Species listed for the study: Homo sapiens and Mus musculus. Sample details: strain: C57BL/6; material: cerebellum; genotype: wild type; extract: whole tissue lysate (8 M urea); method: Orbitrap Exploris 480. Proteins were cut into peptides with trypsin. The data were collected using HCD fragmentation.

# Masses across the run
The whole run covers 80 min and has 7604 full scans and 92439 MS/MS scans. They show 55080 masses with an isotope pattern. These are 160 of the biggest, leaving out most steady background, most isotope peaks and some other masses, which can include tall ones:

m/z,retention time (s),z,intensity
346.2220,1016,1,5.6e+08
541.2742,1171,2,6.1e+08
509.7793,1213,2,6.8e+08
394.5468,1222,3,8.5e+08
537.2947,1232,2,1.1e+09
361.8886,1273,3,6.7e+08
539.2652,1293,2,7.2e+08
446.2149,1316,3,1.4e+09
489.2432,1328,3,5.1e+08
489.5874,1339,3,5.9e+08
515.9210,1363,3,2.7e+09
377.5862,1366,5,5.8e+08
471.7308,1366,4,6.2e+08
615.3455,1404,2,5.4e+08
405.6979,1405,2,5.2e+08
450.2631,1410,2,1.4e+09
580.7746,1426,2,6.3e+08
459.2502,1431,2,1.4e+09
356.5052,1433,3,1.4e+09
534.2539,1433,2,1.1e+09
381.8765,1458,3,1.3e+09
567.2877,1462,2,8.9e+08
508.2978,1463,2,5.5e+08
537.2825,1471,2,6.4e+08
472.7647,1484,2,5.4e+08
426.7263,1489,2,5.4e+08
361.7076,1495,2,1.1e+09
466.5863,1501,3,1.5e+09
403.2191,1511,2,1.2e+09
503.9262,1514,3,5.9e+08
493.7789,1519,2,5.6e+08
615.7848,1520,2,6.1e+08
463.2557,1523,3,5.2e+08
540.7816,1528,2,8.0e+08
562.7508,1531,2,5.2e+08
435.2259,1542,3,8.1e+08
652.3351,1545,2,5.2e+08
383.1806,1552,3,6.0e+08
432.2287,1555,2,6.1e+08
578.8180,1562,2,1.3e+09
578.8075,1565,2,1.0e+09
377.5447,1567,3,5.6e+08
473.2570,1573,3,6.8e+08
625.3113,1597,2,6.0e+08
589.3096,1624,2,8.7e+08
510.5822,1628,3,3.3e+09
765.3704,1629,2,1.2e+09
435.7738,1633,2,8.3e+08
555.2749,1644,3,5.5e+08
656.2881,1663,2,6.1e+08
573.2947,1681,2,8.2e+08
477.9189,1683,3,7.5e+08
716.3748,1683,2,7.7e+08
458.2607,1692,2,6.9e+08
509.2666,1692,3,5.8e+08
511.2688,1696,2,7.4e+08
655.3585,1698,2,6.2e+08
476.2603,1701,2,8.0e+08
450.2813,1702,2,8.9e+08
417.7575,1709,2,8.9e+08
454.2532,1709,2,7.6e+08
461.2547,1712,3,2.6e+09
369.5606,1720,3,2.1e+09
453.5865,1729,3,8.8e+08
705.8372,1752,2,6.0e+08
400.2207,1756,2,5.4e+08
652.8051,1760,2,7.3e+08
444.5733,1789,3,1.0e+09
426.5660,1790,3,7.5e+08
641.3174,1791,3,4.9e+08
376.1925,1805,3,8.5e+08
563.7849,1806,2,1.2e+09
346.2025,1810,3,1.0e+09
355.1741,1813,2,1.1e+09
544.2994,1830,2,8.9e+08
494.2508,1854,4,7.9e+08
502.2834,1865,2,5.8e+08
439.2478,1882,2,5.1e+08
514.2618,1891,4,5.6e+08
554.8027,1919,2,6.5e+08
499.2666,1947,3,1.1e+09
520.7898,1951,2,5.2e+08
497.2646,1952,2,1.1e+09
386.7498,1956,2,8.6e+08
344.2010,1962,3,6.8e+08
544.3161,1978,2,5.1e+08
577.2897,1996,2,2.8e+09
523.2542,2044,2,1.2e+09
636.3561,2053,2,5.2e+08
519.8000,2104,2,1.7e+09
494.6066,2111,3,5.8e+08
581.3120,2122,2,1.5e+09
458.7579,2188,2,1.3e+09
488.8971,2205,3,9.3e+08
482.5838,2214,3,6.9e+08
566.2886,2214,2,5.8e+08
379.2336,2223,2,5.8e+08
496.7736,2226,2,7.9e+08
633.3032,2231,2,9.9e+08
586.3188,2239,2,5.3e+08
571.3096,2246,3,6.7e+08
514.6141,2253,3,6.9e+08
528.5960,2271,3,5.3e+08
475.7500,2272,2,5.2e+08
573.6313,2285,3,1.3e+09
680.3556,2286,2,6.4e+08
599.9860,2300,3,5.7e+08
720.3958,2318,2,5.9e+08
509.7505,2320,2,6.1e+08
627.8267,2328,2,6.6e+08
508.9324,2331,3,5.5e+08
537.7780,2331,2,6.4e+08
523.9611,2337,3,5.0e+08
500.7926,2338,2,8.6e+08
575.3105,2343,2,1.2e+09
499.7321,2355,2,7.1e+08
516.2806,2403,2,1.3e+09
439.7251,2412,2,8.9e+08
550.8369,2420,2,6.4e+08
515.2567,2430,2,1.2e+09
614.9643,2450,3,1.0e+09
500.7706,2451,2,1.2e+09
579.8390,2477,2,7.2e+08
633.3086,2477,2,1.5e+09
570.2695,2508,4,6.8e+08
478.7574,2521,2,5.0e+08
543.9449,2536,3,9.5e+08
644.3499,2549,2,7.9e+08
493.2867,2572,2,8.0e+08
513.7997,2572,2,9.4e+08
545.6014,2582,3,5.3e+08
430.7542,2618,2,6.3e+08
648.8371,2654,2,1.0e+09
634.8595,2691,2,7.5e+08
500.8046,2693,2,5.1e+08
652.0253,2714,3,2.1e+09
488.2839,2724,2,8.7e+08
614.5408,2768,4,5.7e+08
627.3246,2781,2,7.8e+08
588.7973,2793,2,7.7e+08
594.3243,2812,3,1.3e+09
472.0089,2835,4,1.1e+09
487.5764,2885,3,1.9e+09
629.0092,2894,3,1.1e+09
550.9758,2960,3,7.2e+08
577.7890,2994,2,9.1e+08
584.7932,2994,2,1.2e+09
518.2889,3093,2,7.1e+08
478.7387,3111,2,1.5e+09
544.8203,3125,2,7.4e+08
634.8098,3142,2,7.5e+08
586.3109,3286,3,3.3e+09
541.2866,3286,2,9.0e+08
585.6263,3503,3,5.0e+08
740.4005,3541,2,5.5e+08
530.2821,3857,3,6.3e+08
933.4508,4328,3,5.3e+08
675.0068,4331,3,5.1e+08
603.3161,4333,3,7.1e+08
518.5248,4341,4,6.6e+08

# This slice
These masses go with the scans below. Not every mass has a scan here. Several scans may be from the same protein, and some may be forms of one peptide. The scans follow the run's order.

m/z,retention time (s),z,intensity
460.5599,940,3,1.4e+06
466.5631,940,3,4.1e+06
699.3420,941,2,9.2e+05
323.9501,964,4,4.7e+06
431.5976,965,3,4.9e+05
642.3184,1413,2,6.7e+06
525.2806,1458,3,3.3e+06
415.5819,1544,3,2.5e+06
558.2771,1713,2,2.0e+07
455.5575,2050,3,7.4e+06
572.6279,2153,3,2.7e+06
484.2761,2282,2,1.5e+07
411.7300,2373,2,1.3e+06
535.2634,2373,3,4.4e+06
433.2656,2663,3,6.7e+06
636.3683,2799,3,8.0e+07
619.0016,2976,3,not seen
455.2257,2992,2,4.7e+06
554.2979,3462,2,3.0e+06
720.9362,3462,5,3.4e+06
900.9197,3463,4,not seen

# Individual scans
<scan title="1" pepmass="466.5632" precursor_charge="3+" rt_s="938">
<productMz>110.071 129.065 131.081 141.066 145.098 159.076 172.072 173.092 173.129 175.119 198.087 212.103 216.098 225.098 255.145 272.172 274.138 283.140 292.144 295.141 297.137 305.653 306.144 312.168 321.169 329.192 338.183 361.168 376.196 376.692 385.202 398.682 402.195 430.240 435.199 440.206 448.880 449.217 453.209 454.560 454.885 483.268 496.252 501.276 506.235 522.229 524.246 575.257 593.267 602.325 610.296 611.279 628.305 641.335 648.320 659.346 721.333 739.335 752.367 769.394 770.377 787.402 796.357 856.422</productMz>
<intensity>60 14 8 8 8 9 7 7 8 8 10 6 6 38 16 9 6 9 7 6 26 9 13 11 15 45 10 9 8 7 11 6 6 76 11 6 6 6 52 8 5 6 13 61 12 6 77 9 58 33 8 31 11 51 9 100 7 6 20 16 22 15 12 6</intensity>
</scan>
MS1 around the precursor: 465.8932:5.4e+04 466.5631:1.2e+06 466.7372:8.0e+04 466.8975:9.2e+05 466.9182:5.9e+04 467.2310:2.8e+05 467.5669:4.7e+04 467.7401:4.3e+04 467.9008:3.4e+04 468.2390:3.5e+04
Ions assigned: 175.12 = y1+, 272.17 = y2+, 329.19 = y3+, 430.24 = y4+, 501.28 = y5+, 602.33 = y6+, 659.35 = y7+, 787.40 = y8+, 225.10 = b2+, 338.18 = b3+, 453.21 = b4+, 524.25 = b5+, 611.28 = b6+, 306.14 = b6++, 739.34 = b7+, 796.36 = b8+, 398.68 = b8++, 255.15 = y2-NH3+, 312.17 = y3-NH3+, 483.27 = y5-H2O+, 641.34 = y7-H2O+, 321.17 = y7-H2O++, 769.39 = y8-H2O+, 770.38 = y8-NH3+, 385.20 = y8-H2O++, 856.42 = y9-H2O+, 435.20 = b4-H2O+, 506.24 = b5-H2O+, 593.27 = b6-H2O+, 297.14 = b6-H2O++, 361.17 = b7-H2O++, 496.25 = a5+, 131.08 = int(AS-CO), 141.07 = int(AS-H2O), 145.10 = int(TA-CO), 159.08 = int(AS), 173.09 = int(TA), 198.09 = int(SQ-H2O), 216.10 = int(SQ), 274.14 = int(TAT), 110.07 = immonium H
Assignment: HSLDASQGTATGPR
Assignment confidence: near certain, 99%
Source protein: Pyruvate dehydrogenase protein X component, mitochondrial (Pdhx, Q8BKZ9)

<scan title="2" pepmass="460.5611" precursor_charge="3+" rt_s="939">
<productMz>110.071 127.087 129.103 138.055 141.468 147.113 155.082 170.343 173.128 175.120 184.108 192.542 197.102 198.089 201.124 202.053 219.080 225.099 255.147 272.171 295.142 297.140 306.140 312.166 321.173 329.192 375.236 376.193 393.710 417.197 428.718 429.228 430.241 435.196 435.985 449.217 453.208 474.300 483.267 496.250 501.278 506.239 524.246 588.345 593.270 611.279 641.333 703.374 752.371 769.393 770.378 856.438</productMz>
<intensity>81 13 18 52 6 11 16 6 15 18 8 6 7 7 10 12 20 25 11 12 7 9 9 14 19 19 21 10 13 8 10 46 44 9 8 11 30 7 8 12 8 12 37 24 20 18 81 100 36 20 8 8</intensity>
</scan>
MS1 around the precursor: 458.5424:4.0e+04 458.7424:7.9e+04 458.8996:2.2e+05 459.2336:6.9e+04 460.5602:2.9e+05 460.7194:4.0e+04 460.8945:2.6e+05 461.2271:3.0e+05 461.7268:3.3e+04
Relative to scan 1, this peptide measures about 18.01 Da lighter. Recurring here: that scan's b5+, b6+, b6++, y1+, y2+, y3+, y4+ and y5+. Shifted by that mass: scan 1's y7+ to 641.33, y8+ to 769.39.
Ions assigned: 175.12 = y1+, 272.17 = y2+, 329.19 = y3+, 430.24 = y4+, 501.28 = y5+, 641.33 = y7+, 321.17 = y7++, 769.39 = y8+, 856.44 = y9+, 428.72 = y9++, 225.10 = b2+, 453.21 = b4+, 524.25 = b5+, 611.28 = b6+, 306.14 = b6++, 255.15 = y2-NH3+, 312.17 = y3-NH3+, 483.27 = y5-H2O+, 752.37 = y8-NH3+, 376.19 = y8-H2O++, 435.20 = b4-H2O+, 506.24 = b5-H2O+, 593.27 = b6-H2O+, 297.14 = b6-H2O++, 197.10 = a2+, 496.25 = a5+, 127.09 = int(T(-18.01)A-CO), 155.08 = int(T(-18.01)A), 173.13 = int(SL-CO), 201.12 = int(SL), 110.07 = immonium H
Assignment: HSLDASQGT(-18.01)ATGPR
Assignment confidence: very likely, 85%
Source protein: Pyruvate dehydrogenase protein X component, mitochondrial (Pdhx, Q8BKZ9)

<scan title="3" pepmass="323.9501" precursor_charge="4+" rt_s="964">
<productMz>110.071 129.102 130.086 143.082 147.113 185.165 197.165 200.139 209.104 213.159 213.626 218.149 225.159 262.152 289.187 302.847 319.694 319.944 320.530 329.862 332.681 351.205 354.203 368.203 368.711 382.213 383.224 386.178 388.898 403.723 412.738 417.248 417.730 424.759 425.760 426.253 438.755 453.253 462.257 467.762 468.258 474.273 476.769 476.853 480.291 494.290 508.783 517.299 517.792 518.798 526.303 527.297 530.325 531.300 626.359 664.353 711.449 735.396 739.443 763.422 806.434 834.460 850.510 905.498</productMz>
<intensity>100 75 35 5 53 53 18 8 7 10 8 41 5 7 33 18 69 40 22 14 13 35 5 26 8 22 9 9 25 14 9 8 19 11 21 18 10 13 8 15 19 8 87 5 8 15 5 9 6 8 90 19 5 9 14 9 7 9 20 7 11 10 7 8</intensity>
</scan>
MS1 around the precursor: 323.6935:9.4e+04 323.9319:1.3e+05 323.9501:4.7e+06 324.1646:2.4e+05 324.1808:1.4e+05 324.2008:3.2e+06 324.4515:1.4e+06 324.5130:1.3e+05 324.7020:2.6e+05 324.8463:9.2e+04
Ions assigned: 147.11 = y1+, 218.15 = y2+, 289.19 = y3+, 213.63 = y4++, 412.74 = y7++, 476.77 = y8++, 526.30 = y9++, 351.21 = y9+++, 388.90 = y10+++, 129.10 = y1-H2O+, 130.09 = y1-NH3+, 200.14 = y2-H2O+, 467.76 = y8-H2O++, 468.26 = y8-NH3++, 517.30 = y9-H2O++, 517.79 = y9-NH3++, 225.16 = b2-NH3+, 850.51 = b7-NH3+, 425.76 = b7-NH3++, 494.29 = b8-NH3++, 319.69 = precursor-NH3++++, 143.08 = int(AA), 185.17 = int(LV-CO), 209.10 = int(HA), 213.16 = int(LV), 110.07 = immonium H, 319.94 = precursor-NH3++++ isotope
Assignment: KLVQRLEHAAK
Assignment confidence: near certain, 99%
Source protein: Talin-1 (Tln1, P26039)

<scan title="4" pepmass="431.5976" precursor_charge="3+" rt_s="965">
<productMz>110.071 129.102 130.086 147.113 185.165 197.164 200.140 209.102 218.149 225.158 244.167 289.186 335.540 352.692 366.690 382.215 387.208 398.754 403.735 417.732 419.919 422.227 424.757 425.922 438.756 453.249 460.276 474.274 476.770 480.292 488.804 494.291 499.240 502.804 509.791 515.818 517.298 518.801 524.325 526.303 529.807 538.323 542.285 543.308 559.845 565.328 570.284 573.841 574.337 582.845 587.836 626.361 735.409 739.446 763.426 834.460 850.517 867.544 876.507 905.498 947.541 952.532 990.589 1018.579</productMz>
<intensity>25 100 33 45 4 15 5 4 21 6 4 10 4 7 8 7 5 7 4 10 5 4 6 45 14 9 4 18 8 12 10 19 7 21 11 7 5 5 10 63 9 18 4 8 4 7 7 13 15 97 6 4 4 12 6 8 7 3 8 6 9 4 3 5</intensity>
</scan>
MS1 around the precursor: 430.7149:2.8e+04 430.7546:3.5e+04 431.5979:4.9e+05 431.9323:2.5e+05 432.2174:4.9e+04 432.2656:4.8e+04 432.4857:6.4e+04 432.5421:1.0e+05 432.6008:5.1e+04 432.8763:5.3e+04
The same neutral mass as scan 3, in a different charge state and at about the same time. Recurring here: scan 3's y1+, y2+, y3+, y8++ and y9++.
Ions assigned: 147.11 = y1+, 218.15 = y2+, 289.19 = y3+, 952.53 = y8+, 476.77 = y8++, 526.30 = y9++, 582.85 = y10++, 867.54 = b7+, 502.80 = b8++, 538.32 = b9++, 573.84 = b10++, 129.10 = y1-H2O+, 130.09 = y1-NH3+, 200.14 = y2-H2O+, 403.74 = y7-H2O++, 517.30 = y9-H2O++, 574.34 = y10-NH3++, 225.16 = b2-NH3+, 850.52 = b7-NH3+, 494.29 = b8-NH3++, 529.81 = b9-NH3++, 565.33 = b10-NH3++, 425.92 = precursor-NH3+++, 209.10 = int(HA), 110.07 = immonium H
Assignment: KLVQRLEHAAK
Assignment confidence: near certain, 99%
Source protein: Talin-1 (Tln1, P26039)

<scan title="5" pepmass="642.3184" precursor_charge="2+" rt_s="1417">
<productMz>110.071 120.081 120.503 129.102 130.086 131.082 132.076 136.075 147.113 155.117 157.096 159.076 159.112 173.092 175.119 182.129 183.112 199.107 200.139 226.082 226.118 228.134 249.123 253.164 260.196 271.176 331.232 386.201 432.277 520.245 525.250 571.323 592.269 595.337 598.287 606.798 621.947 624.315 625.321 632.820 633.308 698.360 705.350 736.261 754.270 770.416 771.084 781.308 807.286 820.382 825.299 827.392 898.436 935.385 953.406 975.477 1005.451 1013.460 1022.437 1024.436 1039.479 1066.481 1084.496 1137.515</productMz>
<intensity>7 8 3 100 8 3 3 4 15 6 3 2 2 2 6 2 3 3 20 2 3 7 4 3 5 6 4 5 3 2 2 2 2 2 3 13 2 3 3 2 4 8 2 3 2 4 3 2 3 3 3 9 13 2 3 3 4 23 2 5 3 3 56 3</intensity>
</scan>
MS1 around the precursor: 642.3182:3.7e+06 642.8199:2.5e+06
Ions assigned: 147.11 = y1+, 260.20 = y2+, 331.23 = y3+, 432.28 = y4+, 595.34 = y5+, 698.36 = y6+, 827.39 = y7+, 898.44 = y8+, 1013.46 = y9+, 1084.50 = y10+, 606.80 = y11++, 200.14 = b2+, 271.18 = b3+, 386.20 = b4+, 953.41 = b9+, 1024.44 = b10+, 1137.52 = b11+, 129.10 = y1-H2O+, 130.09 = y1-NH3+, 1066.48 = y10-H2O+, 598.29 = y11-NH3++, 182.13 = b2-H2O+, 183.11 = b2-NH3+, 253.16 = b3-H2O+, 935.39 = b9-H2O+, 633.31 = precursor-H2O++, 173.09 = int(TA), 136.08 = immonium Y
Assignment: AKADAECYTALK
Assignment confidence: near certain, 99%
Source protein: Erlin-2 (Erlin2, Q8BFZ9)

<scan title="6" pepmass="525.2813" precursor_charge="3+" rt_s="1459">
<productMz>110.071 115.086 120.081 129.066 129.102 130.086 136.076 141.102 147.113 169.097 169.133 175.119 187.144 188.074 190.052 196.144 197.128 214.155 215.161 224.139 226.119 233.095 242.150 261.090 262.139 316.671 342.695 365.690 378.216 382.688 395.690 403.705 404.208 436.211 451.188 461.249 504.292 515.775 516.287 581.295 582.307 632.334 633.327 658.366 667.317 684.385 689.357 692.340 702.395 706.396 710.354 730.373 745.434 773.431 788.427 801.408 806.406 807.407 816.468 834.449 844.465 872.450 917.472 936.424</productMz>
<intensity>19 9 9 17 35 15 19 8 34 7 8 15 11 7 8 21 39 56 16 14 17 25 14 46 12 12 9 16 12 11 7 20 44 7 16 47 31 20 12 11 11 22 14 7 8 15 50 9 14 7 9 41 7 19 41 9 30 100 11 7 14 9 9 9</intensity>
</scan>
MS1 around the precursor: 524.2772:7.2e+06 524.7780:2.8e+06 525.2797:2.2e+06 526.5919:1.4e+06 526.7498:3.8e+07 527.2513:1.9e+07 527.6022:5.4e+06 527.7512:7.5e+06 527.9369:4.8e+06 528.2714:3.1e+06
Ions assigned: 147.11 = y1+, 262.14 = y2+, 633.33 = y5+, 730.37 = y6+, 365.69 = y6++, 801.41 = y7+, 872.45 = y8+, 504.29 = b4+, 702.40 = b6+, 773.43 = b7+, 844.47 = b8+, 129.10 = y1-H2O+, 130.09 = y1-NH3+, 684.39 = b6-H2O+, 342.70 = b6-H2O++, 378.22 = b7-H2O++, 745.43 = a7+, 816.47 = a8+, 120.08 = immonium F
Assignment: RISFPTAAPQKDDK
Assignment confidence: near certain, 99%
Source protein: Protein unc-13 homolog A (Unc13a, Q4KUS2)

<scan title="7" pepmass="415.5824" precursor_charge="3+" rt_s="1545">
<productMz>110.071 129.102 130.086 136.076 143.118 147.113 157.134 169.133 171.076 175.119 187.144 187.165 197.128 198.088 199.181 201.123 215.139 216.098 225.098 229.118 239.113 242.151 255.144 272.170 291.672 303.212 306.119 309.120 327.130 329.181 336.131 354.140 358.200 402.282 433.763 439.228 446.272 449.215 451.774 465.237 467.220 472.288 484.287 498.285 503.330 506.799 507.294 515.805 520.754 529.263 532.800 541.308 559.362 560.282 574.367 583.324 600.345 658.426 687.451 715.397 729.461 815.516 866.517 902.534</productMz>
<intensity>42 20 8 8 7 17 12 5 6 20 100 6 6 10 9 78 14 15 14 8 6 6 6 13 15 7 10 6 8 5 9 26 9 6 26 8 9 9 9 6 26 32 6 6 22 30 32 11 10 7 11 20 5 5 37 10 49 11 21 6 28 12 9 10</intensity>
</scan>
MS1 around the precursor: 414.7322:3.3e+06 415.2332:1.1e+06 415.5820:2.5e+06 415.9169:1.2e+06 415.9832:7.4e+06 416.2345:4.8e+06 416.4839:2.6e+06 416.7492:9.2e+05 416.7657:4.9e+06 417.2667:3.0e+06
Ions assigned: 147.11 = y1+, 303.21 = y2+, 402.28 = y3+, 503.33 = y4+, 574.37 = y5+, 687.45 = y6+, 815.52 = y7+, 902.53 = y8+, 451.77 = y8++, 515.81 = y9++, 215.14 = b2+, 129.10 = y1-H2O+, 130.09 = y1-NH3+, 506.80 = y9-H2O++, 507.29 = y9-NH3++, 197.13 = b2-H2O+, 541.31 = b10-NH3++, 187.14 = a2+, 329.18 = int(LQS)
Assignment: TLQSQLATVRK
Assignment confidence: near certain, 99%
Source protein: Coiled-coil and C2 domain-containing protein 1B (Cc2d1b, Q8BRN9)
Probably co-isolated: HSELINTHAELLRK/4 at m/z 415.98, with 225.10 = b2+, 354.14 = b3+, 658.43 = y5+, 729.46 = y6+, 866.52 = y7+

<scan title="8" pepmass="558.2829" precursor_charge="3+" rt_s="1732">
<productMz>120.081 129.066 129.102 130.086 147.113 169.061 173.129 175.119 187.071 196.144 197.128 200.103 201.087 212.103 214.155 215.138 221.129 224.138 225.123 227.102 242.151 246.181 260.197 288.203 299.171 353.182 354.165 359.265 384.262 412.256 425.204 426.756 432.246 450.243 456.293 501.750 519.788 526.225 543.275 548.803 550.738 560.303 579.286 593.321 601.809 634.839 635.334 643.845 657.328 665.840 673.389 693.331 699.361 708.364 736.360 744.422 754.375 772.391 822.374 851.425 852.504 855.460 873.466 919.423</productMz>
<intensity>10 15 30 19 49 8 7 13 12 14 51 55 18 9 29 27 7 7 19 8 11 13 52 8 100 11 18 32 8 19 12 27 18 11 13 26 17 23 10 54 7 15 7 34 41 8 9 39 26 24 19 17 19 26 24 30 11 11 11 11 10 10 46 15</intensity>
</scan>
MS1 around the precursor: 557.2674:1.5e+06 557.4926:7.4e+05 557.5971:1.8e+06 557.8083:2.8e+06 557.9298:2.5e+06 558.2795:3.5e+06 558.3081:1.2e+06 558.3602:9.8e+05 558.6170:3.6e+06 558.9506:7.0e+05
Ions assigned: 147.11 = y1+, 260.20 = y2+, 852.50 = y7+, 426.76 = y7++, 519.79 = y9++, 593.32 = y10++, 643.85 = y11++, 708.36 = y12++, 772.39 = y14++, 187.07 = b2+, 129.10 = y1-H2O+, 130.09 = y1-NH3+, 634.84 = y11-H2O++, 635.33 = y11-NH3++, 699.36 = y12-H2O++, 169.06 = b2-H2O+, 120.08 = immonium F
Assignment: EGAETFADHREGILK
Assignment confidence: near certain, 99%
Source protein: Talin-1 (Tln1, P26039)
Probably co-isolated: QIEALQGEVK/2 at m/z 557.81, with 242.15 = b2+, 246.18 = y2+, 432.25 = y4+, 560.30 = y5+, 673.39 = y6+, 744.42 = y7+, 873.47 = y8+

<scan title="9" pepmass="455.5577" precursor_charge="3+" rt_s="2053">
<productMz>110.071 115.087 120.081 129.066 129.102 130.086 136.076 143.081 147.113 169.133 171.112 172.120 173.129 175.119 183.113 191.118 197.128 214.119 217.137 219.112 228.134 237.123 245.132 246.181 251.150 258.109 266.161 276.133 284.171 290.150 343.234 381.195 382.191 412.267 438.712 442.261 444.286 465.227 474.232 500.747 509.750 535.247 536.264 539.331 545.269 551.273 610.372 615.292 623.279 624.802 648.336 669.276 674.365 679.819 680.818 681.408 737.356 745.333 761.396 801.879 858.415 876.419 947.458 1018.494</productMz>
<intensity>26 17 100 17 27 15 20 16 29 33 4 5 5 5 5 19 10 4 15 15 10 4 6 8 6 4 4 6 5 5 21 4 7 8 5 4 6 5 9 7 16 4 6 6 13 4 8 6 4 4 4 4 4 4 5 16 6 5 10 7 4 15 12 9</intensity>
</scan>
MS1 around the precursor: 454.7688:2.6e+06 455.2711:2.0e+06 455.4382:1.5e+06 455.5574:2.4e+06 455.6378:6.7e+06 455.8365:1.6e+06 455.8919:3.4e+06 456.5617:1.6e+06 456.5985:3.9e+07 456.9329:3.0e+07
Ions assigned: 147.11 = y1+, 412.27 = y3+, 674.37 = y5+, 761.40 = y6+, 876.42 = y7+, 438.71 = y7++, 947.46 = y8+, 474.23 = y8++, 1018.49 = y9+, 509.75 = y9++, 545.27 = y10++, 129.07 = b2+, 276.13 = b3+, 129.10 = y1-H2O+, 130.09 = y1-NH3+, 858.42 = y7-H2O+, 465.23 = y8-H2O++, 500.75 = y9-H2O++, 536.26 = y10-H2O++, 115.09 = int(AA-CO), 143.08 = int(AA), 191.12 = int(AF-CO), 214.12 = int(AAA), 219.11 = int(AF), 258.11 = int(AAD), 266.16 = int(HK), 290.15 = int(AFA), 110.07 = immonium H, 120.08 = immonium F
Assignment: GAFAAADSFDHKK
Assignment confidence: near certain, 98%
Source protein: Parvalbumin alpha (Pvalb, P32848)

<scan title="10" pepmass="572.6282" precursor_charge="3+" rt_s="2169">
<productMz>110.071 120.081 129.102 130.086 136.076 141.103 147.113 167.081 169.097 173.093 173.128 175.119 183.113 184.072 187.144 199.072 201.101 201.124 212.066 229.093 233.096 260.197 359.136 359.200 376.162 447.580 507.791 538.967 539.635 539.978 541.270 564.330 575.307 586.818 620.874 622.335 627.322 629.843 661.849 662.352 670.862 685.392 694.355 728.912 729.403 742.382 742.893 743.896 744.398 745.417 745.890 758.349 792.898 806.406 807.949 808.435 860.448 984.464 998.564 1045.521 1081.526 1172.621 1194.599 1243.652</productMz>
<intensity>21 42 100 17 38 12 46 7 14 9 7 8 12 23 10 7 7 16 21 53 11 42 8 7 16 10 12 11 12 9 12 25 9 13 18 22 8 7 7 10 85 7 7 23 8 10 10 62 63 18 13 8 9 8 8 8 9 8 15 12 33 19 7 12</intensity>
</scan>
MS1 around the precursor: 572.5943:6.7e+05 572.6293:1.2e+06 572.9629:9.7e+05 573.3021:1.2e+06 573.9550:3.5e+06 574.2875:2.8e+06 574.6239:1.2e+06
Ions assigned: 147.11 = y1+, 260.20 = y2+, 998.56 = y8+, 1172.62 = y10+, 586.82 = y10++, 1243.65 = y11+, 622.34 = y11++, 670.86 = y12++, 447.58 = y12+++, 744.40 = y13++, 229.09 = b2+, 376.16 = b3+, 129.10 = y1-H2O+, 130.09 = y1-NH3+, 661.85 = y12-H2O++, 662.35 = y12-NH3++, 792.90 = y14-NH3++, 212.07 = b2-NH3+, 359.14 = b3-NH3+, 201.10 = a2+, 141.10 = int(PA-CO), 169.10 = int(PA), 120.08 = immonium F
Assignment: NNFPASSPERLQDLK
Assignment confidence: near certain, 99%
Source protein: Protein unc-13 homolog A (Unc13a, Q4KUS2)

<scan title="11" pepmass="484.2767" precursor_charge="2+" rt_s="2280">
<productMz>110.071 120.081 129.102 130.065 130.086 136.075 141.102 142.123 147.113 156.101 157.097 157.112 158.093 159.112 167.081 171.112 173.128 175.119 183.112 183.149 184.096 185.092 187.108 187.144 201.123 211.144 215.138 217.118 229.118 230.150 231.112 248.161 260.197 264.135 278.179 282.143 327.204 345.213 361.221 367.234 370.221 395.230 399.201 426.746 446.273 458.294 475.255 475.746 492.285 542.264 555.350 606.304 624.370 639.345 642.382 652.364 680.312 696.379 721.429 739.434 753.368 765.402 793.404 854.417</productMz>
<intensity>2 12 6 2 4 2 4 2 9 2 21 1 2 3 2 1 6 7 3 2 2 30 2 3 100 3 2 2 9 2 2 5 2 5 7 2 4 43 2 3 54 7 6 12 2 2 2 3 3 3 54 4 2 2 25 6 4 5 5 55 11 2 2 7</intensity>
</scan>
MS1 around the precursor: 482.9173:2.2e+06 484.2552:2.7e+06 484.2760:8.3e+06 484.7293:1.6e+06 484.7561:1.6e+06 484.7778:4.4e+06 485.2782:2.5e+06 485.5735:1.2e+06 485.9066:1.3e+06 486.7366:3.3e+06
Ions assigned: 147.11 = y1+, 248.16 = y2+, 345.21 = y3+, 458.29 = y4+, 555.35 = y5+, 278.18 = y5++, 642.38 = y6+, 739.43 = y7+, 370.22 = y7++, 229.12 = b2+, 129.10 = y1-H2O+, 130.09 = y1-NH3+, 230.15 = y2-H2O+, 327.20 = y3-H2O+, 624.37 = y6-H2O+, 721.43 = y7-H2O+, 201.12 = a2+, 157.10 = int(PS-CO), 167.08 = int(PS-H2O), 183.15 = int(LP-CO), 185.09 = int(PS), 211.14 = int(LP), 264.14 = int(PSP-H2O), 282.14 = int(PSP), 395.23 = int(LPSP)
Assignment: DLPSPLPTK
Assignment confidence: near certain, 99%
Source protein: Cold shock domain-containing protein C2 (Csdc2, Q91YQ3)
Probably co-isolated: ITFC(+57.02)TGIR/2 at m/z 484.25, with 175.12 = y1+, 215.14 = b2+, 446.27 = y4+, 606.30 = y5+, 753.37 = y6+, 854.42 = y7+

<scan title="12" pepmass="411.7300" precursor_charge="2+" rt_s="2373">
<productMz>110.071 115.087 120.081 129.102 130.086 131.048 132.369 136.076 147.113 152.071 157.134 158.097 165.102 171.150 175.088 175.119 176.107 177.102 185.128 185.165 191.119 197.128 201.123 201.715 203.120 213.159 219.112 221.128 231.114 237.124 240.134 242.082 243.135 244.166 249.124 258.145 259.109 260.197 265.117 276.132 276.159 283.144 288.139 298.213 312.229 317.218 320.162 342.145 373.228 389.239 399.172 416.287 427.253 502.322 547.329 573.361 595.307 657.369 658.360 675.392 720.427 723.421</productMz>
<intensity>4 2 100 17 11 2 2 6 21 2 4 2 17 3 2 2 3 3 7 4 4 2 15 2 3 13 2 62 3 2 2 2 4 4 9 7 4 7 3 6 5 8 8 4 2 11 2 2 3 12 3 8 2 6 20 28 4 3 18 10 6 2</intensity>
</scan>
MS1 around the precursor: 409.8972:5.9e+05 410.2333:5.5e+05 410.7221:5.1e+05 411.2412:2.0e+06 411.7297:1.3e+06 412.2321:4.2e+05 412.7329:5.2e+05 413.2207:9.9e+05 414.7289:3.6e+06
Ions assigned: 147.11 = y1+, 260.20 = y2+, 317.22 = y3+, 416.29 = y4+, 547.33 = y5+, 675.39 = y6+, 276.13 = b2+, 129.10 = y1-H2O+, 130.09 = y1-NH3+, 658.36 = y6-NH3+, 259.11 = b2-NH3+, 203.12 = int(MV-CO), 231.11 = int(MV), 288.14 = int(MVG), 120.08 = immonium F
Assignment: FQMVGLK
Assignment confidence: near certain, 99%
Source protein: Parvalbumin alpha (Pvalb, P32848)

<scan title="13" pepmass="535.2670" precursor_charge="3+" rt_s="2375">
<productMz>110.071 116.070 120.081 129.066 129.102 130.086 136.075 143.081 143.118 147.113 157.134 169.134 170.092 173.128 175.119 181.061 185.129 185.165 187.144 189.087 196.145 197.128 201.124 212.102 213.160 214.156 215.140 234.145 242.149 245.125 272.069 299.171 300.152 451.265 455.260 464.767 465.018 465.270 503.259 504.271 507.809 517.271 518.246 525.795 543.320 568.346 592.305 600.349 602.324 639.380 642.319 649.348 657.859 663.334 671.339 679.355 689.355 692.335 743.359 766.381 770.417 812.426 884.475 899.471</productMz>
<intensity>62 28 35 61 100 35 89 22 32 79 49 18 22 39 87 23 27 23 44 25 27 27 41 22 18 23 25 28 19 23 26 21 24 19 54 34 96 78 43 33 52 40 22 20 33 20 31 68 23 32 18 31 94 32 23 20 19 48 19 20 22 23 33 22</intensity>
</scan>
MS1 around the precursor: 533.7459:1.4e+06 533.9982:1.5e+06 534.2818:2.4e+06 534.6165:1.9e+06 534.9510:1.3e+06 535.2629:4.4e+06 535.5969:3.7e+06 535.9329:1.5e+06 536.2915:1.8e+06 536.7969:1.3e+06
Ions assigned: 175.12 = y1+, 504.27 = y4+, 451.27 = y7++, 507.81 = y8++, 543.32 = y9++, 600.35 = y10++, 657.86 = y11++, 649.35 = y11-NH3++, 272.07 = b2-H2O+
Assignment: EC(+57.02)DNALRQLETVR
Assignment confidence: near certain, 99%
Source protein: Talin-1 (Tln1, P26039)

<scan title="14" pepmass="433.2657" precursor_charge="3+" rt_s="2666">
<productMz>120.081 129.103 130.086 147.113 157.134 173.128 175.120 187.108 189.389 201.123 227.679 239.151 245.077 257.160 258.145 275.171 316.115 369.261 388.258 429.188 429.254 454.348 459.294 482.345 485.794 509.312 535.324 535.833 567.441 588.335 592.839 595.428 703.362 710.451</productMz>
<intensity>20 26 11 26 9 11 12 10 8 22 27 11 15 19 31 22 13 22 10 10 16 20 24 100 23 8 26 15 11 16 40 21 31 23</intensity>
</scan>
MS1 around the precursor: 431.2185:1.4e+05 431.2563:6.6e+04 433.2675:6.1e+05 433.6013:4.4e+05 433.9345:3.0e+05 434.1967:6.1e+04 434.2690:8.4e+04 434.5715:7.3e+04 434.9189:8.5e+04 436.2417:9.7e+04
Ions assigned: 147.11 = y1+, 275.17 = y2+, 388.26 = y3+, 459.29 = y4+, 588.34 = y5+, 703.36 = y6+, 369.26 = b3+, 482.35 = b4+, 595.43 = b5+, 710.45 = b6+, 129.10 = y1-H2O+, 130.09 = y1-NH3+, 257.16 = y2-H2O+, 258.15 = y2-NH3+, 239.15 = b2-NH3+, 120.08 = b2-NH3++, 454.35 = a4+, 245.08 = int(DE), 316.12 = int(DEA)
Assignment: VRLLIDEAIQK
Assignment confidence: near certain, 99%
Source protein: Serine--tRNA ligase, cytoplasmic (Sars1, P26638)

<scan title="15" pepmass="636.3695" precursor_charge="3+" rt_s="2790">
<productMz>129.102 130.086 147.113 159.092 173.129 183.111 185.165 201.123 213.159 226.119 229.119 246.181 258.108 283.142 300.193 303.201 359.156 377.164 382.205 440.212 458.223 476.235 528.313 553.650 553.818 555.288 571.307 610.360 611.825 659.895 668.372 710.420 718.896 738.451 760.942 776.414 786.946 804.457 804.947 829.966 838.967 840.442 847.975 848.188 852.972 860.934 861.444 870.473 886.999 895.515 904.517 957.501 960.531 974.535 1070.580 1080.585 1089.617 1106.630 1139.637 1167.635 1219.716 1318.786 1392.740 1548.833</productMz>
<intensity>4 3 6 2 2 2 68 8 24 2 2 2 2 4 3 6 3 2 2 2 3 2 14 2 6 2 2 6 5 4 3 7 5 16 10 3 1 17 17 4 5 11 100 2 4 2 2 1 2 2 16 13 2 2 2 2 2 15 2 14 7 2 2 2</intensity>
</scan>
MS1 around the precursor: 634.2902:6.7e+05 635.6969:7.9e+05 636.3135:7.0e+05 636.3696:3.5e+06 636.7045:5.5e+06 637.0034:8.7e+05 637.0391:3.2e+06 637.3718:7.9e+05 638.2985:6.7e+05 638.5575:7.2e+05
Ions assigned: 147.11 = y1+, 246.18 = y2+, 303.20 = y3+, 528.31 = y5+, 738.45 = y7+, 1106.63 = y10+, 553.82 = y10++, 1219.72 = y11+, 610.36 = y11++, 1318.79 = y12+, 659.90 = y12++, 710.42 = y13++, 760.94 = y14++, 804.46 = y15++, 847.98 = y16++, 904.52 = y17++, 213.16 = b2+, 300.19 = b3+, 129.10 = y1-H2O+, 130.09 = y1-NH3+, 838.97 = y16-H2O++, 895.52 = y17-H2O++, 571.31 = b6-H2O+, 185.17 = a2+, 173.13 = int(LS-CO), 183.11 = int(LS-H2O), 201.12 = int(LS), 226.12 = int(PQ), 283.14 = int(PQG), 377.16 = int(SSTT), 382.21 = int(PQGV)
Assignment: VLSSTTVLPRDPLPQGVK
Assignment confidence: near certain, 99%
Source protein: Paralemmin-1 (Palm, Q9Z0P4)

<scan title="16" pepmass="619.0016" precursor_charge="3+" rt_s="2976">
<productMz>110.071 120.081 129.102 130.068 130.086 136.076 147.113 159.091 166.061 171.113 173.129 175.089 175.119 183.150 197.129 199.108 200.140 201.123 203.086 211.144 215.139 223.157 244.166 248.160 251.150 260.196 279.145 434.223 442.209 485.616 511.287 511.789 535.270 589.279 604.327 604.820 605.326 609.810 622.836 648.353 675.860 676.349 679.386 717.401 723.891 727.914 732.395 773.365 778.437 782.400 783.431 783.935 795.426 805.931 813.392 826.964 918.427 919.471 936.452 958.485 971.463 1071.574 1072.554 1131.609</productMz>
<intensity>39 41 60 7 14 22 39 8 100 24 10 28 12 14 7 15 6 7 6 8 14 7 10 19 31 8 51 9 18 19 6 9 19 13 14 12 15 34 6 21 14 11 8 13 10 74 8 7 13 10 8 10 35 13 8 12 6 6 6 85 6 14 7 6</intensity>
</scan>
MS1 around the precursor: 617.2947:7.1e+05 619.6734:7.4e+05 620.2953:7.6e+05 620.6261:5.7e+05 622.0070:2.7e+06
Ions assigned: 147.11 = y1+, 1131.61 = y10+, 679.39 = y12++, 727.91 = y13++, 778.44 = y14++, 826.96 = y15++, 203.09 = b2+, 129.10 = y1-H2O+, 130.09 = y1-NH3+, 215.14 = y4-NH3++, 175.09 = a2+
Assignment: MAPTPLLDTTRPDSLVK
Assignment confidence: very likely, 90%
Source protein: Autophagy-related protein 2 homolog A (Atg2a, Q6P4T0)

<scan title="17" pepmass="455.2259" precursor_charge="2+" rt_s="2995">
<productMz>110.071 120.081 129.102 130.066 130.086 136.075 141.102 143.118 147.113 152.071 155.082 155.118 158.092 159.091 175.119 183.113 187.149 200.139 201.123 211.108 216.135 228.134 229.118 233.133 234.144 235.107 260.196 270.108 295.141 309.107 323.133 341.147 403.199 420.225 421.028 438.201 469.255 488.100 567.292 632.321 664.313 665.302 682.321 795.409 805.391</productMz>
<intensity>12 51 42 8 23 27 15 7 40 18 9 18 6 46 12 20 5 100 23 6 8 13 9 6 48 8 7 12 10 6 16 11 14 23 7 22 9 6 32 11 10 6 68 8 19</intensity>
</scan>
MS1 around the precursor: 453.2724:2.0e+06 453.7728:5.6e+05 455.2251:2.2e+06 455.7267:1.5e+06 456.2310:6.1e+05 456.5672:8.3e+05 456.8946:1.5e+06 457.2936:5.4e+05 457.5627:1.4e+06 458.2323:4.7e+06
Ions assigned: 147.11 = y1+, 234.14 = y2+, 420.23 = y3+, 567.29 = y4+, 682.32 = y5+, 795.41 = y6+, 228.13 = b2+, 129.10 = y1-H2O+, 130.09 = y1-NH3+, 216.14 = y2-H2O+, 403.20 = y3-NH3+, 664.31 = y5-H2O+, 211.11 = b2-NH3+, 200.14 = a2+, 201.12 = int(LD-CO), 229.12 = int(LD), 120.08 = immonium F, 159.09 = immonium W
Assignment: NLDFWSK
Assignment confidence: near certain, 99%
Source protein: Protein unc-13 homolog A (Unc13a, Q4KUS2)

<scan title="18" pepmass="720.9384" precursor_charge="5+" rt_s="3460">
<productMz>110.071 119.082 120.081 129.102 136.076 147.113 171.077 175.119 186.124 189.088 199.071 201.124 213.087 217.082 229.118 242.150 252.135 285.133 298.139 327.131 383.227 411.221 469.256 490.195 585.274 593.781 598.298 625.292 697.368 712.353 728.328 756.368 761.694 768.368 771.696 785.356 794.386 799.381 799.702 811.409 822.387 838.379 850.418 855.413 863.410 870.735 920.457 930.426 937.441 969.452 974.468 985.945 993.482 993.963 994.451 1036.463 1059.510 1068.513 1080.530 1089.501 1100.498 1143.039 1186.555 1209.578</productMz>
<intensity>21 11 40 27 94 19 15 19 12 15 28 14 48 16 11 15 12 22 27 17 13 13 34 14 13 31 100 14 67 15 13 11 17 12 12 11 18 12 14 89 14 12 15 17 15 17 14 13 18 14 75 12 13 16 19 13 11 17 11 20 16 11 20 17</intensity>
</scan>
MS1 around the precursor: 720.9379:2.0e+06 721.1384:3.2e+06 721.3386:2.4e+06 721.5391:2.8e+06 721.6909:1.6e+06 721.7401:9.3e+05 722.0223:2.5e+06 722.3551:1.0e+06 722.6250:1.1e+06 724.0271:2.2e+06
Ions assigned: 175.12 = y1+, 469.26 = y3+, 598.30 = y4+, 697.37 = y5+, 811.41 = y6+, 974.47 = y7+, 1089.50 = y8+, 1186.56 = y9+, 593.78 = y9++, 217.08 = b2+, 794.39 = y6-NH3+, 199.07 = b2-H2O+, 298.14 = b3-H2O+, 411.22 = b4-H2O+, 920.46 = b8-H2O+, 1068.51 = b19-H2O++, 189.09 = a2+, 201.12 = int(SI), 213.09 = int(PD), 229.12 = int(VE), 242.15 = int(LQ), 285.13 = int(FH), 327.13 = int(NPD), 490.20 = int(NPDY), 110.07 = immonium H, 120.08 = immonium F, 136.08 = immonium Y
Assignment: ESVLQFHPQANIEAHHDSIM(+15.99)NPDYNVEFFR
Assignment confidence: very likely, 90%
Source protein: SUMO-activating enzyme subunit 2 (Uba2, Q9Z1F9)

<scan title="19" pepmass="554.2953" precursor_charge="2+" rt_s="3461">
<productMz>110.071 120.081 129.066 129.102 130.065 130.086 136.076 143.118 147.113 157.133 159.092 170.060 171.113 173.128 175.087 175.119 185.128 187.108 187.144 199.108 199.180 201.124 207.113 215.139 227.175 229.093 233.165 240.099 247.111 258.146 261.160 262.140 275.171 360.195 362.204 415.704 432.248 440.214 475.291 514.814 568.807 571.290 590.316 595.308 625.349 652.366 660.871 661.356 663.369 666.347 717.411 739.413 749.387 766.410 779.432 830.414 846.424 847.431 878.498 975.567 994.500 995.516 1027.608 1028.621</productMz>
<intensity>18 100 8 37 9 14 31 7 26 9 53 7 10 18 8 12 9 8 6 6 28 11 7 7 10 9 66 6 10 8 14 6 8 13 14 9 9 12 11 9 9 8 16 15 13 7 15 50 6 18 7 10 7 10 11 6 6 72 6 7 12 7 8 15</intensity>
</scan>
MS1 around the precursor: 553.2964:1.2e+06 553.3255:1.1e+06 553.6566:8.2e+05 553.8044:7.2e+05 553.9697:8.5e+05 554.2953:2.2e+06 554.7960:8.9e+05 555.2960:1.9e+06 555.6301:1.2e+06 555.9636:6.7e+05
Ions assigned: 147.11 = y1+, 275.17 = y2+, 362.20 = y3+, 475.29 = y4+, 590.32 = y5+, 661.36 = y6+, 847.43 = y7+, 994.50 = y8+, 261.16 = b2+, 129.10 = y1-H2O+, 130.09 = y1-NH3+, 258.15 = y2-NH3+, 830.41 = y7-NH3+, 415.70 = y7-NH3++, 233.17 = a2+, 173.13 = int(LS-CO), 201.12 = int(LS), 120.08 = immonium F, 159.09 = immonium W
Assignment: LFWADLSQK
Assignment confidence: near certain, 99%
Source protein: Very low-density lipoprotein receptor (Vldlr, P98156)

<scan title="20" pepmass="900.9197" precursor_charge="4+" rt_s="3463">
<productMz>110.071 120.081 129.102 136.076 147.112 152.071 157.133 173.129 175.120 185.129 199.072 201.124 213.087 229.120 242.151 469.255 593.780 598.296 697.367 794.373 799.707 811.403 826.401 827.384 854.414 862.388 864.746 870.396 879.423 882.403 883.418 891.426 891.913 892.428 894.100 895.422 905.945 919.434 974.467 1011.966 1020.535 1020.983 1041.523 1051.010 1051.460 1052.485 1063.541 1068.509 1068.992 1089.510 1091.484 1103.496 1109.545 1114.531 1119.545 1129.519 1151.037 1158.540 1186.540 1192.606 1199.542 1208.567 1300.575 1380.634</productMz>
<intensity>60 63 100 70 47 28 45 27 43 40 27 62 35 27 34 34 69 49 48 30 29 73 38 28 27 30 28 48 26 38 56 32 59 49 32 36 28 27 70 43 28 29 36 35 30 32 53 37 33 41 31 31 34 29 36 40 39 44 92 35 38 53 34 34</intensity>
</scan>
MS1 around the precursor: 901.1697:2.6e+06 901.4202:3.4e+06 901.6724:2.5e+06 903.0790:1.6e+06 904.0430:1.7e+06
The same neutral mass as scan 18, at another charge and at about the same time. The peaks in common include that scan's y3+, y4+, y5+, y6+, y7+, y8+, y9+ and y9++.
Ions assigned: 175.12 = y1+, 469.26 = y3+, 598.30 = y4+, 697.37 = y5+, 811.40 = y6+, 974.47 = y7+, 1089.51 = y8+, 1186.54 = y9+, 593.78 = y9++, 1300.58 = y10+, 1380.63 = y23++, 1020.98 = b18++, 1151.04 = b20++, 794.37 = y6-NH3+, 199.07 = b2-H2O+, 1119.55 = b10-H2O+, 1011.97 = b18-H2O++, 1068.51 = b19-H2O++, 1068.99 = b19-NH3++, 1199.54 = b21-NH3++, 173.13 = int(SI-CO), 201.12 = int(SI), 213.09 = int(PD), 229.12 = int(VE), 242.15 = int(LQ), 110.07 = immonium H, 120.08 = immonium F, 136.08 = immonium Y
Assignment: ESVLQFHPQANIEAHHDSIM(+15.99)NPDYNVEFFR
Assignment confidence: very likely, 90%
Source protein: SUMO-activating enzyme subunit 2 (Uba2, Q9Z1F9)

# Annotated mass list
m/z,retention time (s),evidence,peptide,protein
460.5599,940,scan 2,HSLDASQGT(-18.01)ATGPR,Pdhx
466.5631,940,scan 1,HSLDASQGTATGPR,Pdhx
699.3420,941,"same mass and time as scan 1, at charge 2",HSLDASQGTATGPR,Pdhx
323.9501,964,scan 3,KLVQRLEHAAK,Tln1
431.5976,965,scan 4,KLVQRLEHAAK,Tln1
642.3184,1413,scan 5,AKADAECYTALK,Erlin2
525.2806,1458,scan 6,RISFPTAAPQKDDK,Unc13a
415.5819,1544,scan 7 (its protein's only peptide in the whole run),TLQSQLATVRK,Cc2d1b (rests on one peptide)
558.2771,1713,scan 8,EGAETFADHREGILK,Tln1
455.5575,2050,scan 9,GAFAAADSFDHKK,Pvalb
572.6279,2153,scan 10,NNFPASSPERLQDLK,Unc13a
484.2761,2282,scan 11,DLPSPLPTK,Csdc2
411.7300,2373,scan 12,FQMVGLK,Pvalb
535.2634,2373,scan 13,EC(+57.02)DNALRQLETVR,Tln1
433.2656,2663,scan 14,VRLLIDEAIQK,Sars1
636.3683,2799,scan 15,VLSSTTVLPRDPLPQGVK,Palm
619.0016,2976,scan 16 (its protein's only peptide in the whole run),MAPTPLLDTTRPDSLVK,Atg2a (rests on one peptide)
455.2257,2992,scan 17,NLDFWSK,Unc13a
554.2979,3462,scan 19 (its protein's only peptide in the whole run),LFWADLSQK,Vldlr (rests on one peptide)
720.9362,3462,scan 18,ESVLQFHPQANIEAHHDSIM(+15.99)NPDYNVEFFR,Uba2
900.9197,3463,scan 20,ESVLQFHPQANIEAHHDSIM(+15.99)NPDYNVEFFR,Uba2

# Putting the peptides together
- Scans 3, 4, 8 and 13: 3 peptides of Talin-1 (Tln1, P26039). These scans cover residues 912-922, 1362-1374 and 2007-2021 of its 2541 residues.
- Scans 6, 10 and 17: 3 peptides of Protein unc-13 homolog A (Unc13a, Q4KUS2). These scans cover residues 383-396, 962-976 and 1053-1059 of its 1712 residues.
- Scans 9 and 12: 2 peptides of Parvalbumin alpha (Pvalb, P32848). These scans cover residues 17-29 and 31-37 of its 110 residues.